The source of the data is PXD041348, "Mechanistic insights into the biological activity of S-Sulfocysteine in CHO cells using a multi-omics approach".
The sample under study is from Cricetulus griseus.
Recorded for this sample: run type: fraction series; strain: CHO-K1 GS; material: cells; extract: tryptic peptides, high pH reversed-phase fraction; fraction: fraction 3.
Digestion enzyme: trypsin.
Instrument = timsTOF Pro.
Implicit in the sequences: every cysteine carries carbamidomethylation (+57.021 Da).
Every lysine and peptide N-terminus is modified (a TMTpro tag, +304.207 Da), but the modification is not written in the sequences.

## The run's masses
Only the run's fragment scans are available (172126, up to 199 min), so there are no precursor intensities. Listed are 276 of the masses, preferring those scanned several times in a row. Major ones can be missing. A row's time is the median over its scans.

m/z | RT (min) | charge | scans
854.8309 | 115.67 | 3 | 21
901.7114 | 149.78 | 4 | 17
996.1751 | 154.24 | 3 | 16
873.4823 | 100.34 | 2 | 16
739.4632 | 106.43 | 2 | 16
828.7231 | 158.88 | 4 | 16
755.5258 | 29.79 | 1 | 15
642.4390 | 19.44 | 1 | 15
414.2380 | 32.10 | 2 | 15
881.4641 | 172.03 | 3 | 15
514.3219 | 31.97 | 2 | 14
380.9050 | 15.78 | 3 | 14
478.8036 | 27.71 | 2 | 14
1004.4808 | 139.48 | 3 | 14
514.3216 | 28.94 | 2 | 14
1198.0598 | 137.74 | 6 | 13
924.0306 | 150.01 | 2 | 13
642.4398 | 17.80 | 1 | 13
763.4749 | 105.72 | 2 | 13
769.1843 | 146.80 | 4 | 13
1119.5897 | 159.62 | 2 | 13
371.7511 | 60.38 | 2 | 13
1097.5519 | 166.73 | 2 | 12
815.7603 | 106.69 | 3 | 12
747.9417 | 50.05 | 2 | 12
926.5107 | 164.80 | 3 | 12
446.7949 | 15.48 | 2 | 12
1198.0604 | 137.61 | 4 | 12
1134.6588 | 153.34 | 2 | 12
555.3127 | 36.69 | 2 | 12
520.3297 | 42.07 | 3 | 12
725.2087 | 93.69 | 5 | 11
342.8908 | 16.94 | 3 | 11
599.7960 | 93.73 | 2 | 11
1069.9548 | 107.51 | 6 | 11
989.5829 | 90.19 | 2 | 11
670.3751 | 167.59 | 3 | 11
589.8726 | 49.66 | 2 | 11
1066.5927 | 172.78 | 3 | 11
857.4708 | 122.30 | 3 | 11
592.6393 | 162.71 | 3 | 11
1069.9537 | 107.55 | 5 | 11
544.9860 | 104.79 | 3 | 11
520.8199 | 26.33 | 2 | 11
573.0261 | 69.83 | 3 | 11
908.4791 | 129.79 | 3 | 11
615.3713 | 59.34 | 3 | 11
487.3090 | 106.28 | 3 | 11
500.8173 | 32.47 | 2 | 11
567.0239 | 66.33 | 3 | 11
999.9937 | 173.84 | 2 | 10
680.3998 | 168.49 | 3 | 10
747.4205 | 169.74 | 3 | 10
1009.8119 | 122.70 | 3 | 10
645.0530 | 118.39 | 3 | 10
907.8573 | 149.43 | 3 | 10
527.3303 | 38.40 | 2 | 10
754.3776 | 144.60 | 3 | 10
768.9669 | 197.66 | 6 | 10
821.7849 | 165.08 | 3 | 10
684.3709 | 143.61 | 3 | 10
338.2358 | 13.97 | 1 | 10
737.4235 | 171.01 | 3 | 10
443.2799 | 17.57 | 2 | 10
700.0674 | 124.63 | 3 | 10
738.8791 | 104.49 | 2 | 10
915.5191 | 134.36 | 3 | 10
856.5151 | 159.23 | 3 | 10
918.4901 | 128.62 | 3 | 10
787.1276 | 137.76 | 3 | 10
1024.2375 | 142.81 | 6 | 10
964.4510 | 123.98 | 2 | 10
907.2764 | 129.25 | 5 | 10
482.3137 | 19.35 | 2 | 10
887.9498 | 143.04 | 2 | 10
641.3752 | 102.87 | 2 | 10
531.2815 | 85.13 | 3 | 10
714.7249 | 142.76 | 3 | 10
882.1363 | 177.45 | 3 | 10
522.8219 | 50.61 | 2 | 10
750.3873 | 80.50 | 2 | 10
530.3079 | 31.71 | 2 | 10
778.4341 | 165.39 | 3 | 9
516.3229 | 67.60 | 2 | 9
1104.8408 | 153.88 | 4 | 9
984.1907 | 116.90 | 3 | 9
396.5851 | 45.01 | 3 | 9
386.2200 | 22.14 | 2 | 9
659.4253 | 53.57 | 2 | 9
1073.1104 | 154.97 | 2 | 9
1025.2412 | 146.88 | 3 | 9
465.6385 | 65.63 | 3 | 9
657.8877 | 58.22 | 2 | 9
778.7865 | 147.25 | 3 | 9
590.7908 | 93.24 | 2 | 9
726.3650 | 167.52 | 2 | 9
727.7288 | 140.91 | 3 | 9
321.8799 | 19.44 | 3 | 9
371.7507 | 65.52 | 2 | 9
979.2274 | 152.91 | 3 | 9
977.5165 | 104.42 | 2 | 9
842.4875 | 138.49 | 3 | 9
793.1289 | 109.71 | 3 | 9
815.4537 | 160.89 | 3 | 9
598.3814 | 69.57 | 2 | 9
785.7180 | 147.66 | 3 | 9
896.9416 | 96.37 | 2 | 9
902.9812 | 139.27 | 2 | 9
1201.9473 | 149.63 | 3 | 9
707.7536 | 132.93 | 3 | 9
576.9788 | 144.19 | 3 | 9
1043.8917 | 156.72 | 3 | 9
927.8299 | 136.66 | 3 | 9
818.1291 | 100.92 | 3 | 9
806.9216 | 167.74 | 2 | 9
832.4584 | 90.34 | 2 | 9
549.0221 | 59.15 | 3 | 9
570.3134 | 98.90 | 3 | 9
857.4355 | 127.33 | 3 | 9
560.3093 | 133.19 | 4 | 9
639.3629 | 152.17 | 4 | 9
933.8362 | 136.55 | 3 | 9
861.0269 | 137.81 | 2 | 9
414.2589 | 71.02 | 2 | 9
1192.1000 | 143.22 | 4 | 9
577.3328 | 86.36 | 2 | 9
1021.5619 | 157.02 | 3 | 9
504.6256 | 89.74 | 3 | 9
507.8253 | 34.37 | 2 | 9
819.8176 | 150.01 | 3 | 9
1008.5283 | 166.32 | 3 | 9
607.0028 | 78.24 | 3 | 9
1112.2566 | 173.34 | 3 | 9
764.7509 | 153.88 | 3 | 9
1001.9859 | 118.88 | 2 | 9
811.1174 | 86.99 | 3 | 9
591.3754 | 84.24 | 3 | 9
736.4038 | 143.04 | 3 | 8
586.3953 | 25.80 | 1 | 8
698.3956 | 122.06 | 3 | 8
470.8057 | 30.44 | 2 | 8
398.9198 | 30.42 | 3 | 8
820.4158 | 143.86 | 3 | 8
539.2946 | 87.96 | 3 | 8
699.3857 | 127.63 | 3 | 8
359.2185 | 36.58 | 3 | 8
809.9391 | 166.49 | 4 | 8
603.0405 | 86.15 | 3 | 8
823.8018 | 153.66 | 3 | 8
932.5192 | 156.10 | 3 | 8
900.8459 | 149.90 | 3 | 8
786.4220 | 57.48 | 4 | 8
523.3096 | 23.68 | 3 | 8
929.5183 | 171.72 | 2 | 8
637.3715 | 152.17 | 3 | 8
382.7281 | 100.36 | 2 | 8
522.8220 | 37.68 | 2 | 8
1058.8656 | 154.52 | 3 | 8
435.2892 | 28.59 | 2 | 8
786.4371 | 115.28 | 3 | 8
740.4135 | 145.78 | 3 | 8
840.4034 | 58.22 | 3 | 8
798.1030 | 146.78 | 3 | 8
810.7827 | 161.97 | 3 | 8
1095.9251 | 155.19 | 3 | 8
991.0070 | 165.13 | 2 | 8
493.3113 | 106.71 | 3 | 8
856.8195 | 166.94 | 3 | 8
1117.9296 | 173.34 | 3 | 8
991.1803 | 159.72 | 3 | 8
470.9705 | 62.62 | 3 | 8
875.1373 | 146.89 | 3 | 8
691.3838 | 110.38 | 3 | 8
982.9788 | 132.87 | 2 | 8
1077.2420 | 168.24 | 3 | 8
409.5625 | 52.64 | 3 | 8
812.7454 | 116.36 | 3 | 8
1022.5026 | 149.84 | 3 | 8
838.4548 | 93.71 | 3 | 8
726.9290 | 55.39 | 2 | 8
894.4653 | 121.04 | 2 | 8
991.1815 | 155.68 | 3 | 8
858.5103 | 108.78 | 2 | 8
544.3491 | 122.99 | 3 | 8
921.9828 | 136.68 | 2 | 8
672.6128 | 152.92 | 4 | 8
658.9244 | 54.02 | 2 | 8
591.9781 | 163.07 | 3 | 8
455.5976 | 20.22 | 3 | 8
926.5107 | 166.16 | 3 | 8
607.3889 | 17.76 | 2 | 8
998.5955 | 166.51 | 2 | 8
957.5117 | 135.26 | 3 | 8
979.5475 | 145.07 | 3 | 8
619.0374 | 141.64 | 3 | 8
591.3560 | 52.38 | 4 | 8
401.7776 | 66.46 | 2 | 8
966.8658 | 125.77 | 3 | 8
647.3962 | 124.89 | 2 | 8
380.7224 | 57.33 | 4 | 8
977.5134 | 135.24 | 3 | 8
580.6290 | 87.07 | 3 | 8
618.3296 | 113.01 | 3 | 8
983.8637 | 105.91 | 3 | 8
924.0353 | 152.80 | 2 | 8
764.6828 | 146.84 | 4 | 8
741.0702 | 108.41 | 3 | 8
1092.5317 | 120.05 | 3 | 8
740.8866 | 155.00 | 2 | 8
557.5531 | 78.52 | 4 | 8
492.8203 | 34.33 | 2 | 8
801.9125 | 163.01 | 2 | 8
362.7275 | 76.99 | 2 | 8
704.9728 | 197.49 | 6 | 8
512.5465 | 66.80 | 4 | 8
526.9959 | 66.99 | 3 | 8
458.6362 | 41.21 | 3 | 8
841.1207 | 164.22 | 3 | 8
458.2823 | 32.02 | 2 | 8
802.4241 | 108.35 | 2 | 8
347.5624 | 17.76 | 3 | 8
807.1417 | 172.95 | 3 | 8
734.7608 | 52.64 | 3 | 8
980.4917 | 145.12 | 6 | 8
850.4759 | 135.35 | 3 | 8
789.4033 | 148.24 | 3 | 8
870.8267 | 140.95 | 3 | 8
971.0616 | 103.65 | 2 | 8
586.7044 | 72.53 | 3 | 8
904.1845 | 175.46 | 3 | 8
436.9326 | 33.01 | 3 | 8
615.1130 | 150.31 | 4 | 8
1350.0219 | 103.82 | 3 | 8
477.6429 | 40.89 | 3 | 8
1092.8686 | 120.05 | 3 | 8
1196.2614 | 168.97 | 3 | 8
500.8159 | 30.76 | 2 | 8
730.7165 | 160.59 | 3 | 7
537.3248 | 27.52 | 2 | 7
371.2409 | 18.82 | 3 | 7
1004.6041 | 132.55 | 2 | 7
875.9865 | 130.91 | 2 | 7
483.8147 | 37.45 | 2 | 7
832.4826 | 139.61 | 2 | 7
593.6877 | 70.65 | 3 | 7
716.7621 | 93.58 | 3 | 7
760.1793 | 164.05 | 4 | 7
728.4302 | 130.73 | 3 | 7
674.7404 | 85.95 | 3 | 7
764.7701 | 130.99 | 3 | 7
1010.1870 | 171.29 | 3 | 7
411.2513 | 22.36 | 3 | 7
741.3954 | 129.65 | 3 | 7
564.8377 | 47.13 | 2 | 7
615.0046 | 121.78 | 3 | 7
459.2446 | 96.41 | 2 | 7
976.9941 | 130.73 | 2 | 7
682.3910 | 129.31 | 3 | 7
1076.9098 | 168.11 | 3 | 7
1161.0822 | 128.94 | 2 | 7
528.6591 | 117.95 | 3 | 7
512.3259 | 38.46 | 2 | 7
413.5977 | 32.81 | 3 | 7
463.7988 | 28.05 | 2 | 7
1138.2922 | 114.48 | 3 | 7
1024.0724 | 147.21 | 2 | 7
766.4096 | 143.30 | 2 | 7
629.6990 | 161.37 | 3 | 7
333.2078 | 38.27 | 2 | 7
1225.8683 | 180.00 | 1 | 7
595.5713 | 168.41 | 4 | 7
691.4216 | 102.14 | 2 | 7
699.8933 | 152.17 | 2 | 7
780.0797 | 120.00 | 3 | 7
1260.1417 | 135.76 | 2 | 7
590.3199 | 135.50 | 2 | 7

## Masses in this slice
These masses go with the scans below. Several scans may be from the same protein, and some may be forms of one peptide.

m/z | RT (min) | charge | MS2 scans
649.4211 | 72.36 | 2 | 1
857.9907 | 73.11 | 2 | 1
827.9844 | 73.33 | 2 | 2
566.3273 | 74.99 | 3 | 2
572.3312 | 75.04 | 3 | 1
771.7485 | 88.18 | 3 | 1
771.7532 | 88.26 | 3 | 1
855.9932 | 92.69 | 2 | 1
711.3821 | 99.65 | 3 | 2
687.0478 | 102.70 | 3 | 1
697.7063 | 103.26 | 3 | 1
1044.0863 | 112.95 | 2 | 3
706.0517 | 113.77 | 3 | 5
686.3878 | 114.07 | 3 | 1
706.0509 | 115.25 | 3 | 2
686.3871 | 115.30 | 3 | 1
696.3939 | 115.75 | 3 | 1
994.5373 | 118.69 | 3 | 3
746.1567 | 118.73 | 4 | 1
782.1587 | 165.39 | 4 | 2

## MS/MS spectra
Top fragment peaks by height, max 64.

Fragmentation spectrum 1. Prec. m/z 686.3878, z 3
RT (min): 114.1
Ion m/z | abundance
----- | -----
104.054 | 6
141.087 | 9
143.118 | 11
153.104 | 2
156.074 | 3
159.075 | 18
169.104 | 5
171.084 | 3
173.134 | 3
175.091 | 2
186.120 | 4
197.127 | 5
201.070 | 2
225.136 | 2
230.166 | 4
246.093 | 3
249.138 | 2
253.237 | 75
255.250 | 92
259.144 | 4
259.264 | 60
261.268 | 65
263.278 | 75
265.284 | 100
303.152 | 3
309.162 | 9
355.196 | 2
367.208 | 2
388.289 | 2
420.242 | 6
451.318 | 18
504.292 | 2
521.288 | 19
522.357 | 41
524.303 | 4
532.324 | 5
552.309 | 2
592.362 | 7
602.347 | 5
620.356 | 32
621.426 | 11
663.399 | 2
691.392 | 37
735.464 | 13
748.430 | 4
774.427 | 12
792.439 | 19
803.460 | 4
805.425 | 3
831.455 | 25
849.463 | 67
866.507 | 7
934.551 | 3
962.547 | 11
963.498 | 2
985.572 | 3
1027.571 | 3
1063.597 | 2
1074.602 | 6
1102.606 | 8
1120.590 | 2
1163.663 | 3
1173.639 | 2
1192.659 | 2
Match: DTVATGLTGAMNVAK - 0.99
Interpreted peaks: {"849.463": "b6", "522.357": "y2", "691.392": "b4", "620.356": "b3", "831.455": "b6-18", "521.288": "b2", "792.439": "b5", "451.318": "y1", "735.464": "y4", "774.427": "b5-18", "621.426": "y3", "962.547": "b7", "1102.606": "b9-18", "866.507": "y5", "592.362": "a3", "420.242": "b1", "104.054": "M immonium", "602.347": "b3-18", "934.551": "a7", "663.399": "a4", "1173.639": "b10-18", "1063.597": "b8"}

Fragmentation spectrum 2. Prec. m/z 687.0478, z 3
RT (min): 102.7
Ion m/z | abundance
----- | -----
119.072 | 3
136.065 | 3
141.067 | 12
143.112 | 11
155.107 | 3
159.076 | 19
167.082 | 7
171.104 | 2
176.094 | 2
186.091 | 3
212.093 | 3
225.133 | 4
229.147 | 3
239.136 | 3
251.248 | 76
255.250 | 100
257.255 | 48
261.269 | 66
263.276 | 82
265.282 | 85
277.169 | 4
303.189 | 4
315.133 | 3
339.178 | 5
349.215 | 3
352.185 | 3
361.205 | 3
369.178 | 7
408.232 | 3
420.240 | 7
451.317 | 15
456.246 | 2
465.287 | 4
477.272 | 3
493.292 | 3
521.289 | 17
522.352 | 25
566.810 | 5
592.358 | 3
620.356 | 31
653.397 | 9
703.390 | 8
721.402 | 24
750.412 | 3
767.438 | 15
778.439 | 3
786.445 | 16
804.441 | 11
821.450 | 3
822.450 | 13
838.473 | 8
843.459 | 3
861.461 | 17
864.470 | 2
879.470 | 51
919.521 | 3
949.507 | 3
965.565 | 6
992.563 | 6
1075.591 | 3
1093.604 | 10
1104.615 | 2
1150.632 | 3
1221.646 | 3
Match: DTVTTGLTGAANMAK - 0.99
Interpreted peaks: {"879.470": "b6", "620.356": "b3", "522.352": "y2", "721.402": "b4", "521.289": "b2", "861.461": "b6-18", "451.317": "y1", "767.438": "y4", "822.450": "b5", "804.441": "b5-18", "1093.604": "b8", "653.397": "y3", "703.390": "b4-18", "838.473": "y5", "420.240": "b1", "992.563": "b7", "821.450": "y5-17", "592.358": "a3", "1221.646": "b10", "493.292": "a2", "750.412": "y4-17", "1075.591": "b8-18", "1150.632": "b9", "949.507": "y7-17"}

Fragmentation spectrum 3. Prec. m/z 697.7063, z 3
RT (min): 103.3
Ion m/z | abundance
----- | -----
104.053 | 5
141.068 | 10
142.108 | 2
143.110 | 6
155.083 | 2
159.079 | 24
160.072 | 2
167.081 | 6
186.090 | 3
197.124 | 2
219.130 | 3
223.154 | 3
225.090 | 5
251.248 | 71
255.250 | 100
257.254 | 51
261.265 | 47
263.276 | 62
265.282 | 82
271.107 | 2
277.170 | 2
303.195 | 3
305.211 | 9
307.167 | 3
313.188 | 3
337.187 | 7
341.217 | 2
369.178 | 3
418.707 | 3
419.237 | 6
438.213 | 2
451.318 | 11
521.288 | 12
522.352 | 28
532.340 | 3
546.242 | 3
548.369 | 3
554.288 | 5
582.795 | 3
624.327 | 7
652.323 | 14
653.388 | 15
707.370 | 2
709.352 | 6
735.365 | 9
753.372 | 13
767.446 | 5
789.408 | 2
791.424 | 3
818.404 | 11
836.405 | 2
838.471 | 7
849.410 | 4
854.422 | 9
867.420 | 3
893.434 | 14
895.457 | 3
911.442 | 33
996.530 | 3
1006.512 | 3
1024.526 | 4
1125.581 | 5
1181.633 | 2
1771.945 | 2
Match: DTMTTGLTGAANMAK - 0.99
Interpreted peaks: {"911.442": "b6", "522.352": "y2", "653.388": "y3", "893.434": "b6-18", "652.323": "b3", "753.372": "b4", "521.288": "b2", "451.318": "y1", "305.211": "cleaved tag", "854.422": "b5", "735.365": "b4-18", "624.327": "a3", "838.471": "y5", "104.053": "M immonium", "767.446": "y4", "1125.581": "b8", "1024.526": "b7", "996.530": "a7", "1006.512": "b7-18", "836.405": "b5-18"}

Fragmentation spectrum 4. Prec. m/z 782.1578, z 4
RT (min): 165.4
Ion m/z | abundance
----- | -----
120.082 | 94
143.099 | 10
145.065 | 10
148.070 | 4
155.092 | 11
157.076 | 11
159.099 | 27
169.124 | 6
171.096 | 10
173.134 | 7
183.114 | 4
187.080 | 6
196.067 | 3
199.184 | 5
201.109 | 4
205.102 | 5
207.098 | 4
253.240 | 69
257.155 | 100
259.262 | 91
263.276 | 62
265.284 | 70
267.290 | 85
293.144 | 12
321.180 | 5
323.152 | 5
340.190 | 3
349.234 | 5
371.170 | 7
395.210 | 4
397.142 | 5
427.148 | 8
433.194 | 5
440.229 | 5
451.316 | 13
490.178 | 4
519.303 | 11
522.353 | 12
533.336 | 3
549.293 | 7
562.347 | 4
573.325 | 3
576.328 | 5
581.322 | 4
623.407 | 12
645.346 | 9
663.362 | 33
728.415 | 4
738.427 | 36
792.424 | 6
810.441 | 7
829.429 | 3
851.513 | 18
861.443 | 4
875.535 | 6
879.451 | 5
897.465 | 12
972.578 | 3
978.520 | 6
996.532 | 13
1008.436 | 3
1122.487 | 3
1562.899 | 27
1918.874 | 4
Match: DVGSFSVTSGEDAFSSGVAGIIDTAK - 0.90
Interpreted peaks: {"120.082": "F immonium", "738.427": "y4", "663.362": "b4", "851.513": "y5", "996.532": "b7", "451.316": "y1", "522.353": "y2", "897.465": "b6", "623.407": "y3", "519.303": "b2", "645.346": "b4-18", "810.441": "b5", "792.424": "b5-18", "978.520": "b7-18", "879.451": "b6-18", "576.328": "b3"}

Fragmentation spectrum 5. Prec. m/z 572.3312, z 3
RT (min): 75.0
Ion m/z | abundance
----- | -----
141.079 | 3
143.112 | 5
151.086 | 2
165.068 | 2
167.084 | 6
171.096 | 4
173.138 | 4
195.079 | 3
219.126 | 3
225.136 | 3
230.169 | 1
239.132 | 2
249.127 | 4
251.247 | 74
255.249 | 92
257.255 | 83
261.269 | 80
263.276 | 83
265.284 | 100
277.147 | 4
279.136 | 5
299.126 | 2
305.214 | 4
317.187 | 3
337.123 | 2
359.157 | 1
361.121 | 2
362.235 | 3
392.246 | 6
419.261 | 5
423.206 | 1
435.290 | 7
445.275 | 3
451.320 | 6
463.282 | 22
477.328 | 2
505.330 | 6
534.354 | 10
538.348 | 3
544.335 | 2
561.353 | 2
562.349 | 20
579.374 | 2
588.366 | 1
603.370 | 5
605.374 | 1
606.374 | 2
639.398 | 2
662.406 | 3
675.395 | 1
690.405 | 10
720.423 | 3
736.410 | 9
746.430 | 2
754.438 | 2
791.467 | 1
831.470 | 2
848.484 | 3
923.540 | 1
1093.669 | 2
Match: GTVQTGLDTSK - 0.90
Interpreted peaks: {"463.282": "b2", "562.349": "b3", "534.354": "a3", "690.405": "b4", "736.410": "y4-18", "435.290": "a2", "451.320": "y1", "305.214": "cleaved tag", "445.275": "b2-18", "362.235": "b1", "538.348": "y2", "848.484": "b6", "639.398": "y3", "754.438": "y4", "544.335": "b3-18", "791.467": "b5"}

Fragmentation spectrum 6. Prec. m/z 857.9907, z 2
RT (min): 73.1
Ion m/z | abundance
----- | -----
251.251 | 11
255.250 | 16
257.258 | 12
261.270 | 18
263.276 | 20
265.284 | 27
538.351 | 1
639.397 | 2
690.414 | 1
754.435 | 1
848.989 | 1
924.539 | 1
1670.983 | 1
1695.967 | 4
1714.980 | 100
Same neutral mass as scan 5, at another charge, but 2 min earlier. The peaks in common include that scan's b4, y2, y3 and y4.
Match: GTVQTGLDTSK - 0.90
Interpreted peaks: {"639.397": "y3", "848.989": "precursor-18^2", "754.435": "y4", "924.539": "y6", "690.414": "b4", "538.351": "y2"}

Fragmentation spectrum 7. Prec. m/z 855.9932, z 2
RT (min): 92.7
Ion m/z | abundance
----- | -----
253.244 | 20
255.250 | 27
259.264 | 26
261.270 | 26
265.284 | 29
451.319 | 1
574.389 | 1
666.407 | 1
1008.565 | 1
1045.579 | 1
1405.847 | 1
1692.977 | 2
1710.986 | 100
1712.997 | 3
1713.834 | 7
Match: GLVEGGLDTNK - 0.90
Interpreted peaks: {"1710.986": "precursor", "574.389": "b3", "1045.579": "b8", "666.407": "y3", "451.319": "y1", "1008.565": "y7"}

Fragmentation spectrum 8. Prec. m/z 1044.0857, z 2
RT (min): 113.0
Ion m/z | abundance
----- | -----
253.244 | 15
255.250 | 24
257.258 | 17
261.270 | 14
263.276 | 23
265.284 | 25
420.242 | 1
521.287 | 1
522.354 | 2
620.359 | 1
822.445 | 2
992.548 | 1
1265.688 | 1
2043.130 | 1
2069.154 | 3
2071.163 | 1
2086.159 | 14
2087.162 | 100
Match: DTVTTGLTGAMNVAK - 0.50 / DTVTTGLTGVANMAK - 0.40
More than one peptide fits the precursor and some of the fragments.
Interpreted peaks (first sequence): {"2087.162": "precursor", "822.445": "b5", "522.354": "y2", "620.359": "b3", "521.287": "b2", "992.548": "b7", "420.242": "b1"}

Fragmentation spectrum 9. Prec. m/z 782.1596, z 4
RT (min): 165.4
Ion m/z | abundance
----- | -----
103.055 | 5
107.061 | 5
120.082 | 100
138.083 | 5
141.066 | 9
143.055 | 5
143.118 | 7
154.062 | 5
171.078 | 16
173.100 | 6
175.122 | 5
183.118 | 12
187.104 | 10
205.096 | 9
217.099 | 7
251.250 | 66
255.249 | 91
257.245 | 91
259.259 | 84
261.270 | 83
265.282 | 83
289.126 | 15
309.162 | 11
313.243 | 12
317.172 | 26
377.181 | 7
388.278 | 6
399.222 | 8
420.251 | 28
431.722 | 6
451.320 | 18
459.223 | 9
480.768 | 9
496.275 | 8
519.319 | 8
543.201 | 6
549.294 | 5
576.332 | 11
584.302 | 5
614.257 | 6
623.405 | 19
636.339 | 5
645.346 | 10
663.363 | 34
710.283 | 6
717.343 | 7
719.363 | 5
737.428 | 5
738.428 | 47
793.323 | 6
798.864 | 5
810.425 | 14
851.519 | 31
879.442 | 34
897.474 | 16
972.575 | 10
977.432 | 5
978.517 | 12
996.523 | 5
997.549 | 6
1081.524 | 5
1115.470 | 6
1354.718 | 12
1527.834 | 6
The same precursor as scan 4 and at about the same time. Recurring here: that scan's b4, b5, b6, b7, y1, y3, y4 and y5.
Match: DVGSFSVTSGEDAFSSGVAGIIDTAK - 0.90
Interpreted peaks: {"120.082": "F immonium", "738.428": "y4", "879.442": "b6-18", "663.363": "b4", "851.519": "y5", "623.405": "y3", "451.320": "y1", "897.474": "b6", "810.425": "b5", "978.517": "b7-18", "576.332": "b3", "645.346": "b4-18", "519.319": "b2", "399.222": "internal GIID", "996.523": "b7"}

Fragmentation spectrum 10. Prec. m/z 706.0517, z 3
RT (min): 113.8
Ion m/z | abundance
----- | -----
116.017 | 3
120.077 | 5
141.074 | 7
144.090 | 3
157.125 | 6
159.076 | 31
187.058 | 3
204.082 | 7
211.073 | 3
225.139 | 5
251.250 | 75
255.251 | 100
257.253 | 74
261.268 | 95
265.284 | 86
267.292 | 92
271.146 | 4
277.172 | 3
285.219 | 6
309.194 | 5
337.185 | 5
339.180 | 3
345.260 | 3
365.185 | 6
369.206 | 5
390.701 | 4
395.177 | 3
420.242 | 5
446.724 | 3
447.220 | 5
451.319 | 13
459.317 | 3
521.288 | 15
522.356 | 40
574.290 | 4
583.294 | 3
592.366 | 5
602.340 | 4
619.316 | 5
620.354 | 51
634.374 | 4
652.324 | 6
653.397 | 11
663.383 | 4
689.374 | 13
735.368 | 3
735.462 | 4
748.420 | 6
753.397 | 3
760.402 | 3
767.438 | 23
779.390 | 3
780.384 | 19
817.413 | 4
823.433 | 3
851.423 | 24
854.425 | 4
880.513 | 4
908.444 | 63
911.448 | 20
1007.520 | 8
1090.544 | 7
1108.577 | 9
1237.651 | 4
Match: DTVCAGVTGAINMAK - 0.99
Interpreted peaks: {"908.444": "b6", "620.354": "b3", "522.356": "y2", "851.423": "b5", "767.438": "y4", "780.384": "b4", "521.288": "b2", "451.319": "y1", "653.397": "y3", "1007.520": "b7", "1090.544": "b8-18", "420.242": "b1", "592.366": "a3", "602.340": "b3-18", "823.433": "a5"}

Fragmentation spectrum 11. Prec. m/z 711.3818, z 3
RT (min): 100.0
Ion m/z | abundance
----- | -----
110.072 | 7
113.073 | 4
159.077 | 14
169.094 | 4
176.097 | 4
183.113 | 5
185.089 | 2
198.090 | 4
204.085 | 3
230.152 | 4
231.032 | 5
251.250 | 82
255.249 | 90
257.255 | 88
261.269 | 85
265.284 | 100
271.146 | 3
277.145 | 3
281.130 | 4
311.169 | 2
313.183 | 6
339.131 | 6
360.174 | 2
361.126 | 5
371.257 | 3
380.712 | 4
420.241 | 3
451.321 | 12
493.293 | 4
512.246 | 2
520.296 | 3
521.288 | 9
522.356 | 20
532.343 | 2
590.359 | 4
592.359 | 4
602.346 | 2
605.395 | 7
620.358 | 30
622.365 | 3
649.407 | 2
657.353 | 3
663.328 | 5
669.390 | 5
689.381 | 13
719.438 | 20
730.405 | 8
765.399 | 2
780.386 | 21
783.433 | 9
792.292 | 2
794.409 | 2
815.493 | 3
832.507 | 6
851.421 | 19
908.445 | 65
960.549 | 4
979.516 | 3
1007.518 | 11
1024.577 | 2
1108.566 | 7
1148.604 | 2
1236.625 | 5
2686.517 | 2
Compared with scan 10, the neutral mass is about 15.99 Da heavier. Shared peaks include that scan's b2, b3, b4, b5, b6, b7, y1 and y2. Shifted by that mass: scan 10's y3 to 669.390, y4 to 783.433.
Match: DTVCAGVTGAINM[+15.9949]AK - 0.99
Interpreted peaks: {"908.445": "b6", "620.358": "b3", "780.386": "b4", "522.356": "y2", "719.438": "y4-64", "851.421": "b5", "451.321": "y1", "1007.518": "b7", "783.433": "y4", "521.288": "b2", "605.395": "y3-64", "1108.566": "b8", "669.390": "y3", "1236.625": "b10", "493.293": "a2", "592.359": "a3", "979.516": "a7", "420.241": "b1", "602.346": "b3-18", "1024.577": "y7"}

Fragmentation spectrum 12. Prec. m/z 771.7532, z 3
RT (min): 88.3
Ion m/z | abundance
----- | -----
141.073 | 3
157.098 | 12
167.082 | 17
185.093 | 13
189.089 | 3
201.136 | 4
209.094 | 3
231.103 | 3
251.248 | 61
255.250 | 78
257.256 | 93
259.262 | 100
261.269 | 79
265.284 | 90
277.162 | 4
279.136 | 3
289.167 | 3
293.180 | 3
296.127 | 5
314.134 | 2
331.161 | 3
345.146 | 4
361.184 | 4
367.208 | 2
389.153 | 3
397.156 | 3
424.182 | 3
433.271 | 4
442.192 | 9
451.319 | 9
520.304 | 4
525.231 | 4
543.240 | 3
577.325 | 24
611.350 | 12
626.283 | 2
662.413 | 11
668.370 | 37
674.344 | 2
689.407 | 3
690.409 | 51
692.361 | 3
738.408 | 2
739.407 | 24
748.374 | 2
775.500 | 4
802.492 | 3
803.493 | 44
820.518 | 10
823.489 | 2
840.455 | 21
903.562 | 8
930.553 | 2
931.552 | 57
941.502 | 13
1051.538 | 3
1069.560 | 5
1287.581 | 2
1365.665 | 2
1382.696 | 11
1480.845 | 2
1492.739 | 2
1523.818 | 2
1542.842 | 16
Match: GASGLLQPSEQTTAGCK - 0.99
Interpreted peaks: {"931.552": "b7", "690.409": "b5", "803.493": "b6", "668.370": "y3", "577.325": "b4", "739.407": "y4", "840.455": "y5", "941.502": "y6", "611.350": "y2", "1382.696": "y10", "662.413": "a5", "442.192": "internal QPSE", "451.319": "y1", "903.562": "a7", "1069.560": "y7", "520.304": "b3", "433.271": "b2", "775.500": "a6", "331.161": "internal QTT", "543.240": "internal PSEQT", "1365.665": "y10-17", "1492.739": "y11-18", "314.134": "internal PSE"}

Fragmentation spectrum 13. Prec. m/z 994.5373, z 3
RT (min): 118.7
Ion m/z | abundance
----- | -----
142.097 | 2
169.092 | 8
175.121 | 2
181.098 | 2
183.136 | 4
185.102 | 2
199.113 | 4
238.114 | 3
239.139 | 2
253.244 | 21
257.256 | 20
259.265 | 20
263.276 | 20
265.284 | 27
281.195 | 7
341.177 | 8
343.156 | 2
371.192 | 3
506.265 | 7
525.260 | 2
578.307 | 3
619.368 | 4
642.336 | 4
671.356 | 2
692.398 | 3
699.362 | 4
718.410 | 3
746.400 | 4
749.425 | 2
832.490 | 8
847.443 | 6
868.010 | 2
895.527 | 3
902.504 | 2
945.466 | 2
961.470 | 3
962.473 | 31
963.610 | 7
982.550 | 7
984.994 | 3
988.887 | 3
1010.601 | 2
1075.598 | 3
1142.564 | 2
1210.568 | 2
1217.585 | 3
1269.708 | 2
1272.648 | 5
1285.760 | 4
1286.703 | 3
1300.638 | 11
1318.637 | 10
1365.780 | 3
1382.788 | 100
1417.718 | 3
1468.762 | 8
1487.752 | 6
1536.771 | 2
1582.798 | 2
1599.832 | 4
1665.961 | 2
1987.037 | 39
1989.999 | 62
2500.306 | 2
Match: DTGPATDPTGTPALPPLGATNLHPIPR - 0.90
Interpreted peaks: {"1382.788": "y13", "962.473": "b7", "1300.638": "b11-18", "1318.637": "b11", "832.490": "y16^2", "847.443": "b6", "746.400": "b5", "1599.832": "b14", "619.368": "y5", "1285.760": "y12", "1217.585": "b10", "578.307": "b3", "718.410": "a5", "1365.780": "y13-17", "1075.598": "y10", "175.121": "y1", "2500.306": "b23", "902.504": "y18-18^2", "1142.564": "b9-18"}

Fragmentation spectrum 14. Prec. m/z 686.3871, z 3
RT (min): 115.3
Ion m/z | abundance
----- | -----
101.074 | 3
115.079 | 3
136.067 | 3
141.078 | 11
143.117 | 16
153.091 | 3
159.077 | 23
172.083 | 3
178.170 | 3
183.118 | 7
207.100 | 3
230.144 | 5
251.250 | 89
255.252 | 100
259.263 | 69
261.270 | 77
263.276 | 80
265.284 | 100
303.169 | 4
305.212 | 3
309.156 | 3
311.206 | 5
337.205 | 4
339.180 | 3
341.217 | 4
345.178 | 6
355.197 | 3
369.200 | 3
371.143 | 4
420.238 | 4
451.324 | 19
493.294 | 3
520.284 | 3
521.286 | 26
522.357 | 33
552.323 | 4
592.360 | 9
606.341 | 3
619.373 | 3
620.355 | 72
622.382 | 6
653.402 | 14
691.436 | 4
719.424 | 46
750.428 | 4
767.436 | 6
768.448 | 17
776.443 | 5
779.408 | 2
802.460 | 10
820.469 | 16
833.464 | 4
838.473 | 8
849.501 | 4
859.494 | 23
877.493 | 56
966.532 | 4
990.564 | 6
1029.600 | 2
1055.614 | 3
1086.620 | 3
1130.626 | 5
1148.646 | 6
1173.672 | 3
Match: DTVVTGLTGAANMAK - 0.99
Interpreted peaks: {"620.355": "b3", "877.493": "b6", "719.424": "b4", "522.357": "y2", "521.286": "b2", "451.324": "y1", "820.469": "b5", "653.402": "y3", "802.460": "b5-18", "592.360": "a3", "838.473": "y5", "767.436": "y4", "1148.646": "b9", "990.564": "b7", "1130.626": "b9-18", "420.238": "b1", "849.501": "a6", "966.532": "y7", "493.294": "a2", "305.212": "cleaved tag"}

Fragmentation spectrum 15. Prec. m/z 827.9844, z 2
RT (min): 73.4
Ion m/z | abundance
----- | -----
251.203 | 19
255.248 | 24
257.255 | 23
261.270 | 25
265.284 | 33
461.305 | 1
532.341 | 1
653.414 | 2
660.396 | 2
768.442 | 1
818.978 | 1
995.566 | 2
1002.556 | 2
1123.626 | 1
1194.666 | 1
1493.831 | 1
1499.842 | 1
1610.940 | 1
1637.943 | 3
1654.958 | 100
Match: GVAQGGLDTTK - 0.90
Interpreted peaks: {"1654.958": "precursor", "1002.556": "b8", "995.566": "y7", "653.414": "y3", "660.396": "b4", "768.442": "y4", "461.305": "b2", "818.978": "precursor-18^2", "532.341": "b3", "1123.626": "y8", "1194.666": "y9"}

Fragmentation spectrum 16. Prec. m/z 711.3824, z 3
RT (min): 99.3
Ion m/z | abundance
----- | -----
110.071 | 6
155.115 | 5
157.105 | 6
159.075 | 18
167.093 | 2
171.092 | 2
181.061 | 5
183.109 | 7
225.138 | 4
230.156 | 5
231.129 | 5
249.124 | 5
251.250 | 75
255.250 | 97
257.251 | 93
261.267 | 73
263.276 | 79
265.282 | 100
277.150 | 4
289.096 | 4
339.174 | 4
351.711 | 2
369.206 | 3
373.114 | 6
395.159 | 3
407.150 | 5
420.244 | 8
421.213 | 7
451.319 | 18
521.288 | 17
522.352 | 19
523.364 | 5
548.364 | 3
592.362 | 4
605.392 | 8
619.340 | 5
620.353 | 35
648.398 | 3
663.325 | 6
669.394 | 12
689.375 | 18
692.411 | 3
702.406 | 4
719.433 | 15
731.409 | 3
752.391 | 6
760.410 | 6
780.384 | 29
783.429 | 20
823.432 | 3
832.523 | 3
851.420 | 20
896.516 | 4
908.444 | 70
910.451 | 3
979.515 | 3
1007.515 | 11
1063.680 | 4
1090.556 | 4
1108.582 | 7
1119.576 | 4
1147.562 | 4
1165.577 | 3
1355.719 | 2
Same precursor as scan 11. The peaks in common include that scan's b4, b5, b6, b7, y1, y2, y3 and y4.
Match: DTVCAGVTGAINM[+15.9949]AK - 0.99
Interpreted peaks: {"908.444": "b6", "620.353": "b3", "780.384": "b4", "851.420": "b5", "783.429": "y4", "522.352": "y2", "451.319": "y1", "521.288": "b2", "719.433": "y4-64", "669.394": "y3", "1007.515": "b7", "420.244": "b1", "605.392": "y3-64", "752.391": "a4", "1090.556": "b8-18", "1147.562": "b9-18", "592.362": "a3", "289.096": "internal CAG", "896.516": "y5", "832.523": "y5-64", "979.515": "a7", "1165.577": "b9", "823.432": "a5"}

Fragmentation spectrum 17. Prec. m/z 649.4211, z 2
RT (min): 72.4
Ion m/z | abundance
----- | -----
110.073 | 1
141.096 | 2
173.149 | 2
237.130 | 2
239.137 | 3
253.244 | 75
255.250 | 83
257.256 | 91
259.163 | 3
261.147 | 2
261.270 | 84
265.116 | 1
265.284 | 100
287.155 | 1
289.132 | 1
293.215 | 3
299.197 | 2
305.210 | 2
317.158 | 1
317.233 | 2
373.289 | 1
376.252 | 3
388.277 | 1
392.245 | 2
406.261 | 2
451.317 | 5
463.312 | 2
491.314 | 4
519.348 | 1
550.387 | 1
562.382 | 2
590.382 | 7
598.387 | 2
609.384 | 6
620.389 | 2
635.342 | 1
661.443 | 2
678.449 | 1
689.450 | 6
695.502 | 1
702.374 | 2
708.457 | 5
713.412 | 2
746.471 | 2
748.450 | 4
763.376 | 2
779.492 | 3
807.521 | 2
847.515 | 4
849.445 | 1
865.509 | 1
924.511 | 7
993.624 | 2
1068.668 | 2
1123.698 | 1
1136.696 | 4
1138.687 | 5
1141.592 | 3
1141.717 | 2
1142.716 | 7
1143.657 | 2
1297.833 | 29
Match: SVVVGTK - 0.90
Interpreted peaks: {"1297.833": "precursor", "590.382": "b3", "609.384": "y3", "689.450": "b4", "708.457": "y4", "451.317": "y1", "491.314": "b2", "847.515": "b6", "392.245": "b1", "746.471": "b5", "807.521": "y5", "463.312": "a2", "562.382": "a3"}

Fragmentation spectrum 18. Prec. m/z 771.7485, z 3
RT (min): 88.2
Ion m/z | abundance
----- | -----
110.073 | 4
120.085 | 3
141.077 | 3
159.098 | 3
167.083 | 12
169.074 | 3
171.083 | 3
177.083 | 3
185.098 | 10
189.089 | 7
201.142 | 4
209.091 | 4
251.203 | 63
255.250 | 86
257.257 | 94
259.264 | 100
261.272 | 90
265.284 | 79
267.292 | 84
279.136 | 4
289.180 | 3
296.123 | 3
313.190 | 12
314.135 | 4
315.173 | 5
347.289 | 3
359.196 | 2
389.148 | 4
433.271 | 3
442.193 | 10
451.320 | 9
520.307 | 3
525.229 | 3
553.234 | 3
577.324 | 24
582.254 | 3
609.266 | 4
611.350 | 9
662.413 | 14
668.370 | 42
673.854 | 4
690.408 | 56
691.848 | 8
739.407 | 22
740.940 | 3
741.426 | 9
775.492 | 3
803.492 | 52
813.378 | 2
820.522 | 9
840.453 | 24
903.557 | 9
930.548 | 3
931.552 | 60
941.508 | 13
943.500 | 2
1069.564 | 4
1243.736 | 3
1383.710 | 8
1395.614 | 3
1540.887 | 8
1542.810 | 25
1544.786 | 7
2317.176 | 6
The same precursor as scan 12 and at about the same time. Recurring here: scan 12's b7, y1, y2, y3, y4, y5, y6 and y7.
Match: GASGLLQPSEQTTAGCK - 0.99
Interpreted peaks: {"931.552": "b7", "690.408": "b5", "803.492": "b6", "668.370": "y3", "577.324": "b4", "840.453": "y5", "739.407": "y4", "662.413": "a5", "941.508": "y6", "442.193": "internal QPSE", "451.320": "y1", "611.350": "y2", "903.557": "a7", "691.848": "y10^2", "1069.564": "y7", "314.135": "internal PSE", "520.307": "b3", "433.271": "b2", "296.123": "internal PSE-18"}

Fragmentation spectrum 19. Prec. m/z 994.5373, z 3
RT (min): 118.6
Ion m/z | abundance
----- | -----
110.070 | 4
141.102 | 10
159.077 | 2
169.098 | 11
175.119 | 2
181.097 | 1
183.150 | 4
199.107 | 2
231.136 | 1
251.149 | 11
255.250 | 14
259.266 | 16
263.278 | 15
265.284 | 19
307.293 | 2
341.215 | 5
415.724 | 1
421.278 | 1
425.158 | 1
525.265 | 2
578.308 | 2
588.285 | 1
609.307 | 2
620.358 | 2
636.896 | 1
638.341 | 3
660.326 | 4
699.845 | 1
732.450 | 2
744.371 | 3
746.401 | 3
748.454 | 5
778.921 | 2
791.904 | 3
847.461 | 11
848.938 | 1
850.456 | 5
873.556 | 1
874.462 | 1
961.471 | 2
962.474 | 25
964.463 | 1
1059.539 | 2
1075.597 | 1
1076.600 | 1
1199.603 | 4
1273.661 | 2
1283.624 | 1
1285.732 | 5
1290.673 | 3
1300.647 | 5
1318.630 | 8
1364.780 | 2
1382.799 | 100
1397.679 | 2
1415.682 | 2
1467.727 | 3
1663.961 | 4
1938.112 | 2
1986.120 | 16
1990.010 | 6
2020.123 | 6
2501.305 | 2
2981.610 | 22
The same precursor as scan 13 and at about the same time. Recurring here: scan 13's b5, b6, b7, b11, y1, y10, y12 and y13.
Match: DTGPATDPTGTPALPPLGATNLHPIPR - 0.99
Interpreted peaks: {"1382.799": "y13", "962.474": "b7", "2981.610": "precursor", "251.149": "internal LH", "847.461": "b6", "169.098": "internal PA", "141.102": "internal PA-28", "1318.630": "b11", "2020.123": "y20", "1300.647": "b11-18", "1285.732": "y12", "1199.603": "b10-18", "1663.961": "y16", "110.070": "H immonium", "746.401": "b5", "1290.673": "b24-17^2", "1415.682": "b12", "1059.539": "b8", "199.107": "internal PT", "1364.780": "y13-18", "578.308": "b3", "175.119": "y1", "525.265": "internal PTGTPA", "1397.679": "b12-18", "159.077": "internal TG", "732.450": "y6", "1076.600": "y10 iso1", "421.278": "internal LPPL", "1075.597": "y10", "181.097": "internal PT-18"}

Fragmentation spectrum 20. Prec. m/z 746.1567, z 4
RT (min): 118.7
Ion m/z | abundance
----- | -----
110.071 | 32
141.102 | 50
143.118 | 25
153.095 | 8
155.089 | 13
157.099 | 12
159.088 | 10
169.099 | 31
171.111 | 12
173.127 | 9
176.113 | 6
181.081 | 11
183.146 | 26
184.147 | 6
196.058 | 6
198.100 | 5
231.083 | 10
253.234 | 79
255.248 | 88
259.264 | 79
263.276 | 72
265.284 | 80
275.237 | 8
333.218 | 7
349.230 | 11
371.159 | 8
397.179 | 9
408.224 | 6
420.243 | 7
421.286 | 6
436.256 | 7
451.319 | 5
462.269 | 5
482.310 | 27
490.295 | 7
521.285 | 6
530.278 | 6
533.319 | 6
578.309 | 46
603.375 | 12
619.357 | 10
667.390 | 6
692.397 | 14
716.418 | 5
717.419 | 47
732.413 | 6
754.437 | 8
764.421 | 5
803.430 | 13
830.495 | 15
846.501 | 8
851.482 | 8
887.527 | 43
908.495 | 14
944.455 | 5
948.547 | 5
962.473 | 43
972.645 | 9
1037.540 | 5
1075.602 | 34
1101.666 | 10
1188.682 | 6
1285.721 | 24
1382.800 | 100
The same neutral mass as scan 13, at another charge and at about the same time. The peaks in common include scan 13's b3, b7, y5, y10 and y13.
Match: DTGPATDPTGTPALPPLGATNLHPIPR - 0.90
Interpreted peaks: {"1382.800": "y13", "578.309": "b3", "962.473": "b7", "1075.602": "y10", "110.071": "H immonium", "482.310": "y4", "1285.721": "y12", "619.357": "y5", "846.501": "y7", "420.243": "b1", "436.256": "internal PPLGA", "521.285": "b2", "1188.682": "y11", "944.455": "b7-18"}
Likely also present: GAGIGGLGITVEGPSESK (3+), giving y1 451.319, b3 490.295, b4 603.375, y3 667.390, b6 717.419, y5 851.482, b8 887.527, y6 908.495, y7 1037.540

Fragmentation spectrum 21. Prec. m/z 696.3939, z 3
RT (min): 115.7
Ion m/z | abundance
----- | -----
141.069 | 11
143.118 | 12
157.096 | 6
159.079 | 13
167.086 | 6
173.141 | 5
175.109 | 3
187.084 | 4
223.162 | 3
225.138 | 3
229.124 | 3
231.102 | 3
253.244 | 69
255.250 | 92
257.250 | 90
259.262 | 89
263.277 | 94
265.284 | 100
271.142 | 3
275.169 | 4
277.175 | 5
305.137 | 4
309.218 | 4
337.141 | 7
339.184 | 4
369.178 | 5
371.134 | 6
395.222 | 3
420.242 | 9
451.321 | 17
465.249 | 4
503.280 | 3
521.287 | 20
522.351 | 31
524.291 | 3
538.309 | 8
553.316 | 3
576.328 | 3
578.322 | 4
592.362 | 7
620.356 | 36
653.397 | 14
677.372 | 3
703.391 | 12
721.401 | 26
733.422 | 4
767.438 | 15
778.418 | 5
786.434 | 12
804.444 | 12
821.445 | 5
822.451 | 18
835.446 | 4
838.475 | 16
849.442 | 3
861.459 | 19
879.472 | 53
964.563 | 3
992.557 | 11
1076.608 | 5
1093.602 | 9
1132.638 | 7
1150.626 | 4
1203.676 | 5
Match: DTVTTGLTGVANMAK - 0.99
Interpreted peaks: {"879.472": "b6", "620.356": "b3", "522.351": "y2", "721.401": "b4", "521.287": "b2", "861.459": "b6-18", "822.451": "b5", "451.321": "y1", "838.475": "y5", "767.438": "y4", "653.397": "y3", "703.391": "b4-18", "804.444": "b5-18", "992.557": "b7", "1093.602": "b8", "420.242": "b1", "592.362": "a3", "821.445": "y5-17", "1150.626": "b9", "964.563": "a7", "503.280": "b2-18"}

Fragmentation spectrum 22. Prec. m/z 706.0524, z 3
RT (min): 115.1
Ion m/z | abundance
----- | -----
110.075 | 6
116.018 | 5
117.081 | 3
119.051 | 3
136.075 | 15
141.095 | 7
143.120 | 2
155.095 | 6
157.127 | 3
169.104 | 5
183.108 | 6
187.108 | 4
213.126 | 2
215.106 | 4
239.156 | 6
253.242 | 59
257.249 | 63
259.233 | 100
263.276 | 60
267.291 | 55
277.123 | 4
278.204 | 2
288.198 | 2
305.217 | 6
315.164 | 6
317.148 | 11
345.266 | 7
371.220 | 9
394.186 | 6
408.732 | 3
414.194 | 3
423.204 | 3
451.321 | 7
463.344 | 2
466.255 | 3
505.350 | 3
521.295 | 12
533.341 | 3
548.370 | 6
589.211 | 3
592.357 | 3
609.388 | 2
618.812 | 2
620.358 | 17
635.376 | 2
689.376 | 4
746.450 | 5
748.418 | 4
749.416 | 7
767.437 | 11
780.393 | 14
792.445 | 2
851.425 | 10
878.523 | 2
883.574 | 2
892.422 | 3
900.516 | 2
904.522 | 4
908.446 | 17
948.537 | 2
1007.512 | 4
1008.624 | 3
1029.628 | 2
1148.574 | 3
The same precursor as scan 10. Recurring here: scan 10's b2, b3, b4, b5, b6, b7, y1 and y4.
Match: DTVCAGVTGAINMAK - 0.90
Interpreted peaks: {"908.446": "b6", "620.358": "b3", "780.393": "b4", "521.295": "b2", "767.437": "y4", "851.425": "b5", "451.321": "y1", "305.217": "cleaved tag", "1007.512": "b7", "592.357": "a3"}

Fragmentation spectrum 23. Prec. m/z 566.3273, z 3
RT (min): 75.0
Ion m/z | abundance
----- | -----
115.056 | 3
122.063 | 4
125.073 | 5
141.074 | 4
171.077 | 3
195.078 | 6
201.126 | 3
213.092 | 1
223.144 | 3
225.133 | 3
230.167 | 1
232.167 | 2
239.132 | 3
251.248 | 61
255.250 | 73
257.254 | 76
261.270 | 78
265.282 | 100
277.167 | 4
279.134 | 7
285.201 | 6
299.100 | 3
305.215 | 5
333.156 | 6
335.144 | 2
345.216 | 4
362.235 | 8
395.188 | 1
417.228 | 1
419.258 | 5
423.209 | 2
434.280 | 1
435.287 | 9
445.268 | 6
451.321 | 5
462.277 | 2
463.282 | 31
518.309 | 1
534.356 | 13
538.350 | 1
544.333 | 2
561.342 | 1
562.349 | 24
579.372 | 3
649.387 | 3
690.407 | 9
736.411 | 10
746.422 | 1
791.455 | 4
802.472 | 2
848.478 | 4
Compared with scan 6, this peptide measures about 18.01 Da lighter. Recurring here: scan 6's b4 and y2. Shifted by that mass: scan 6's y4 to 736.411.
Match: GTVQTGLDT[-18.0106]SK - 0.55 / GTVQTGLD[-18.0106]TSK - 0.30
Too few site-determining ions to place the modification firmly.
Interpreted peaks (first sequence): {"463.282": "b2", "562.349": "b3", "534.356": "a3", "736.411": "y4", "690.407": "b4", "435.287": "a2", "362.235": "b1", "445.268": "b2-18", "305.215": "cleaved tag", "451.321": "y1", "791.455": "b5", "848.478": "b6", "538.350": "y2"}

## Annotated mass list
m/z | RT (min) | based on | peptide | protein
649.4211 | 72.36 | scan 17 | SVVVGTK | Plin4
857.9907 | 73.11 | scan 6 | GTVQTGLDTSK | Plin4
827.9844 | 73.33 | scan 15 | GVAQGGLDTTK | Plin4
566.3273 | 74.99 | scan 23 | GTVQTGLDT[-18.0106]SK (site uncertain) | Plin4
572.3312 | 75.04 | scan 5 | GTVQTGLDTSK | Plin4
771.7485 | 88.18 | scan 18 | GASGLLQPSEQTTAGCK | Plin4
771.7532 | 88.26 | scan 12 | GASGLLQPSEQTTAGCK | Plin4
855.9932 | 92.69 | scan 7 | GLVEGGLDTNK | Plin4
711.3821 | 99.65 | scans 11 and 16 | DTVCAGVTGAINM[+15.9949]AK | Plin4
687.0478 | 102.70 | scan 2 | DTVTTGLTGAANMAK | Plin4
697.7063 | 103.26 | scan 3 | DTMTTGLTGAANMAK | Plin4
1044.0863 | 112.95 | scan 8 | DTVTTGLTGAMNVAK (only a guess) | Plin4, if the peptide is right
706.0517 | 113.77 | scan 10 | DTVCAGVTGAINMAK | Plin4
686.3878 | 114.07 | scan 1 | DTVATGLTGAMNVAK | Plin4
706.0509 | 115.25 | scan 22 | DTVCAGVTGAINMAK | Plin4
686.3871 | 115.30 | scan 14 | DTVVTGLTGAANMAK | Plin4
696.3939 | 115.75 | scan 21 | DTVTTGLTGVANMAK | Plin4
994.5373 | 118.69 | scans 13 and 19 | DTGPATDPTGTPALPPLGATNLHPIPR | Plin4
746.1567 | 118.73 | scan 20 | DTGPATDPTGTPALPPLGATNLHPIPR | Plin4
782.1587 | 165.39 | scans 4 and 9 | DVGSFSVTSGEDAFSSGVAGIIDTAK | Plin4

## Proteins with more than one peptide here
- Scans 1, 2, 3, 4, 5, 6, 7, 9, 10, 11, 12, 13, 14, 15, 16, 17, 18, 19, 20, 21, 22 and 23: 13 peptides of Perilipin-4 (Plin4, A0A3L7HKZ8). These scans cover residues 45-114, 148-158, 166-191, 199-224, 232-246, 331-345, 430-444, 456-462 and 628-642 of its 1416 residues. Scan 8 may belong here too.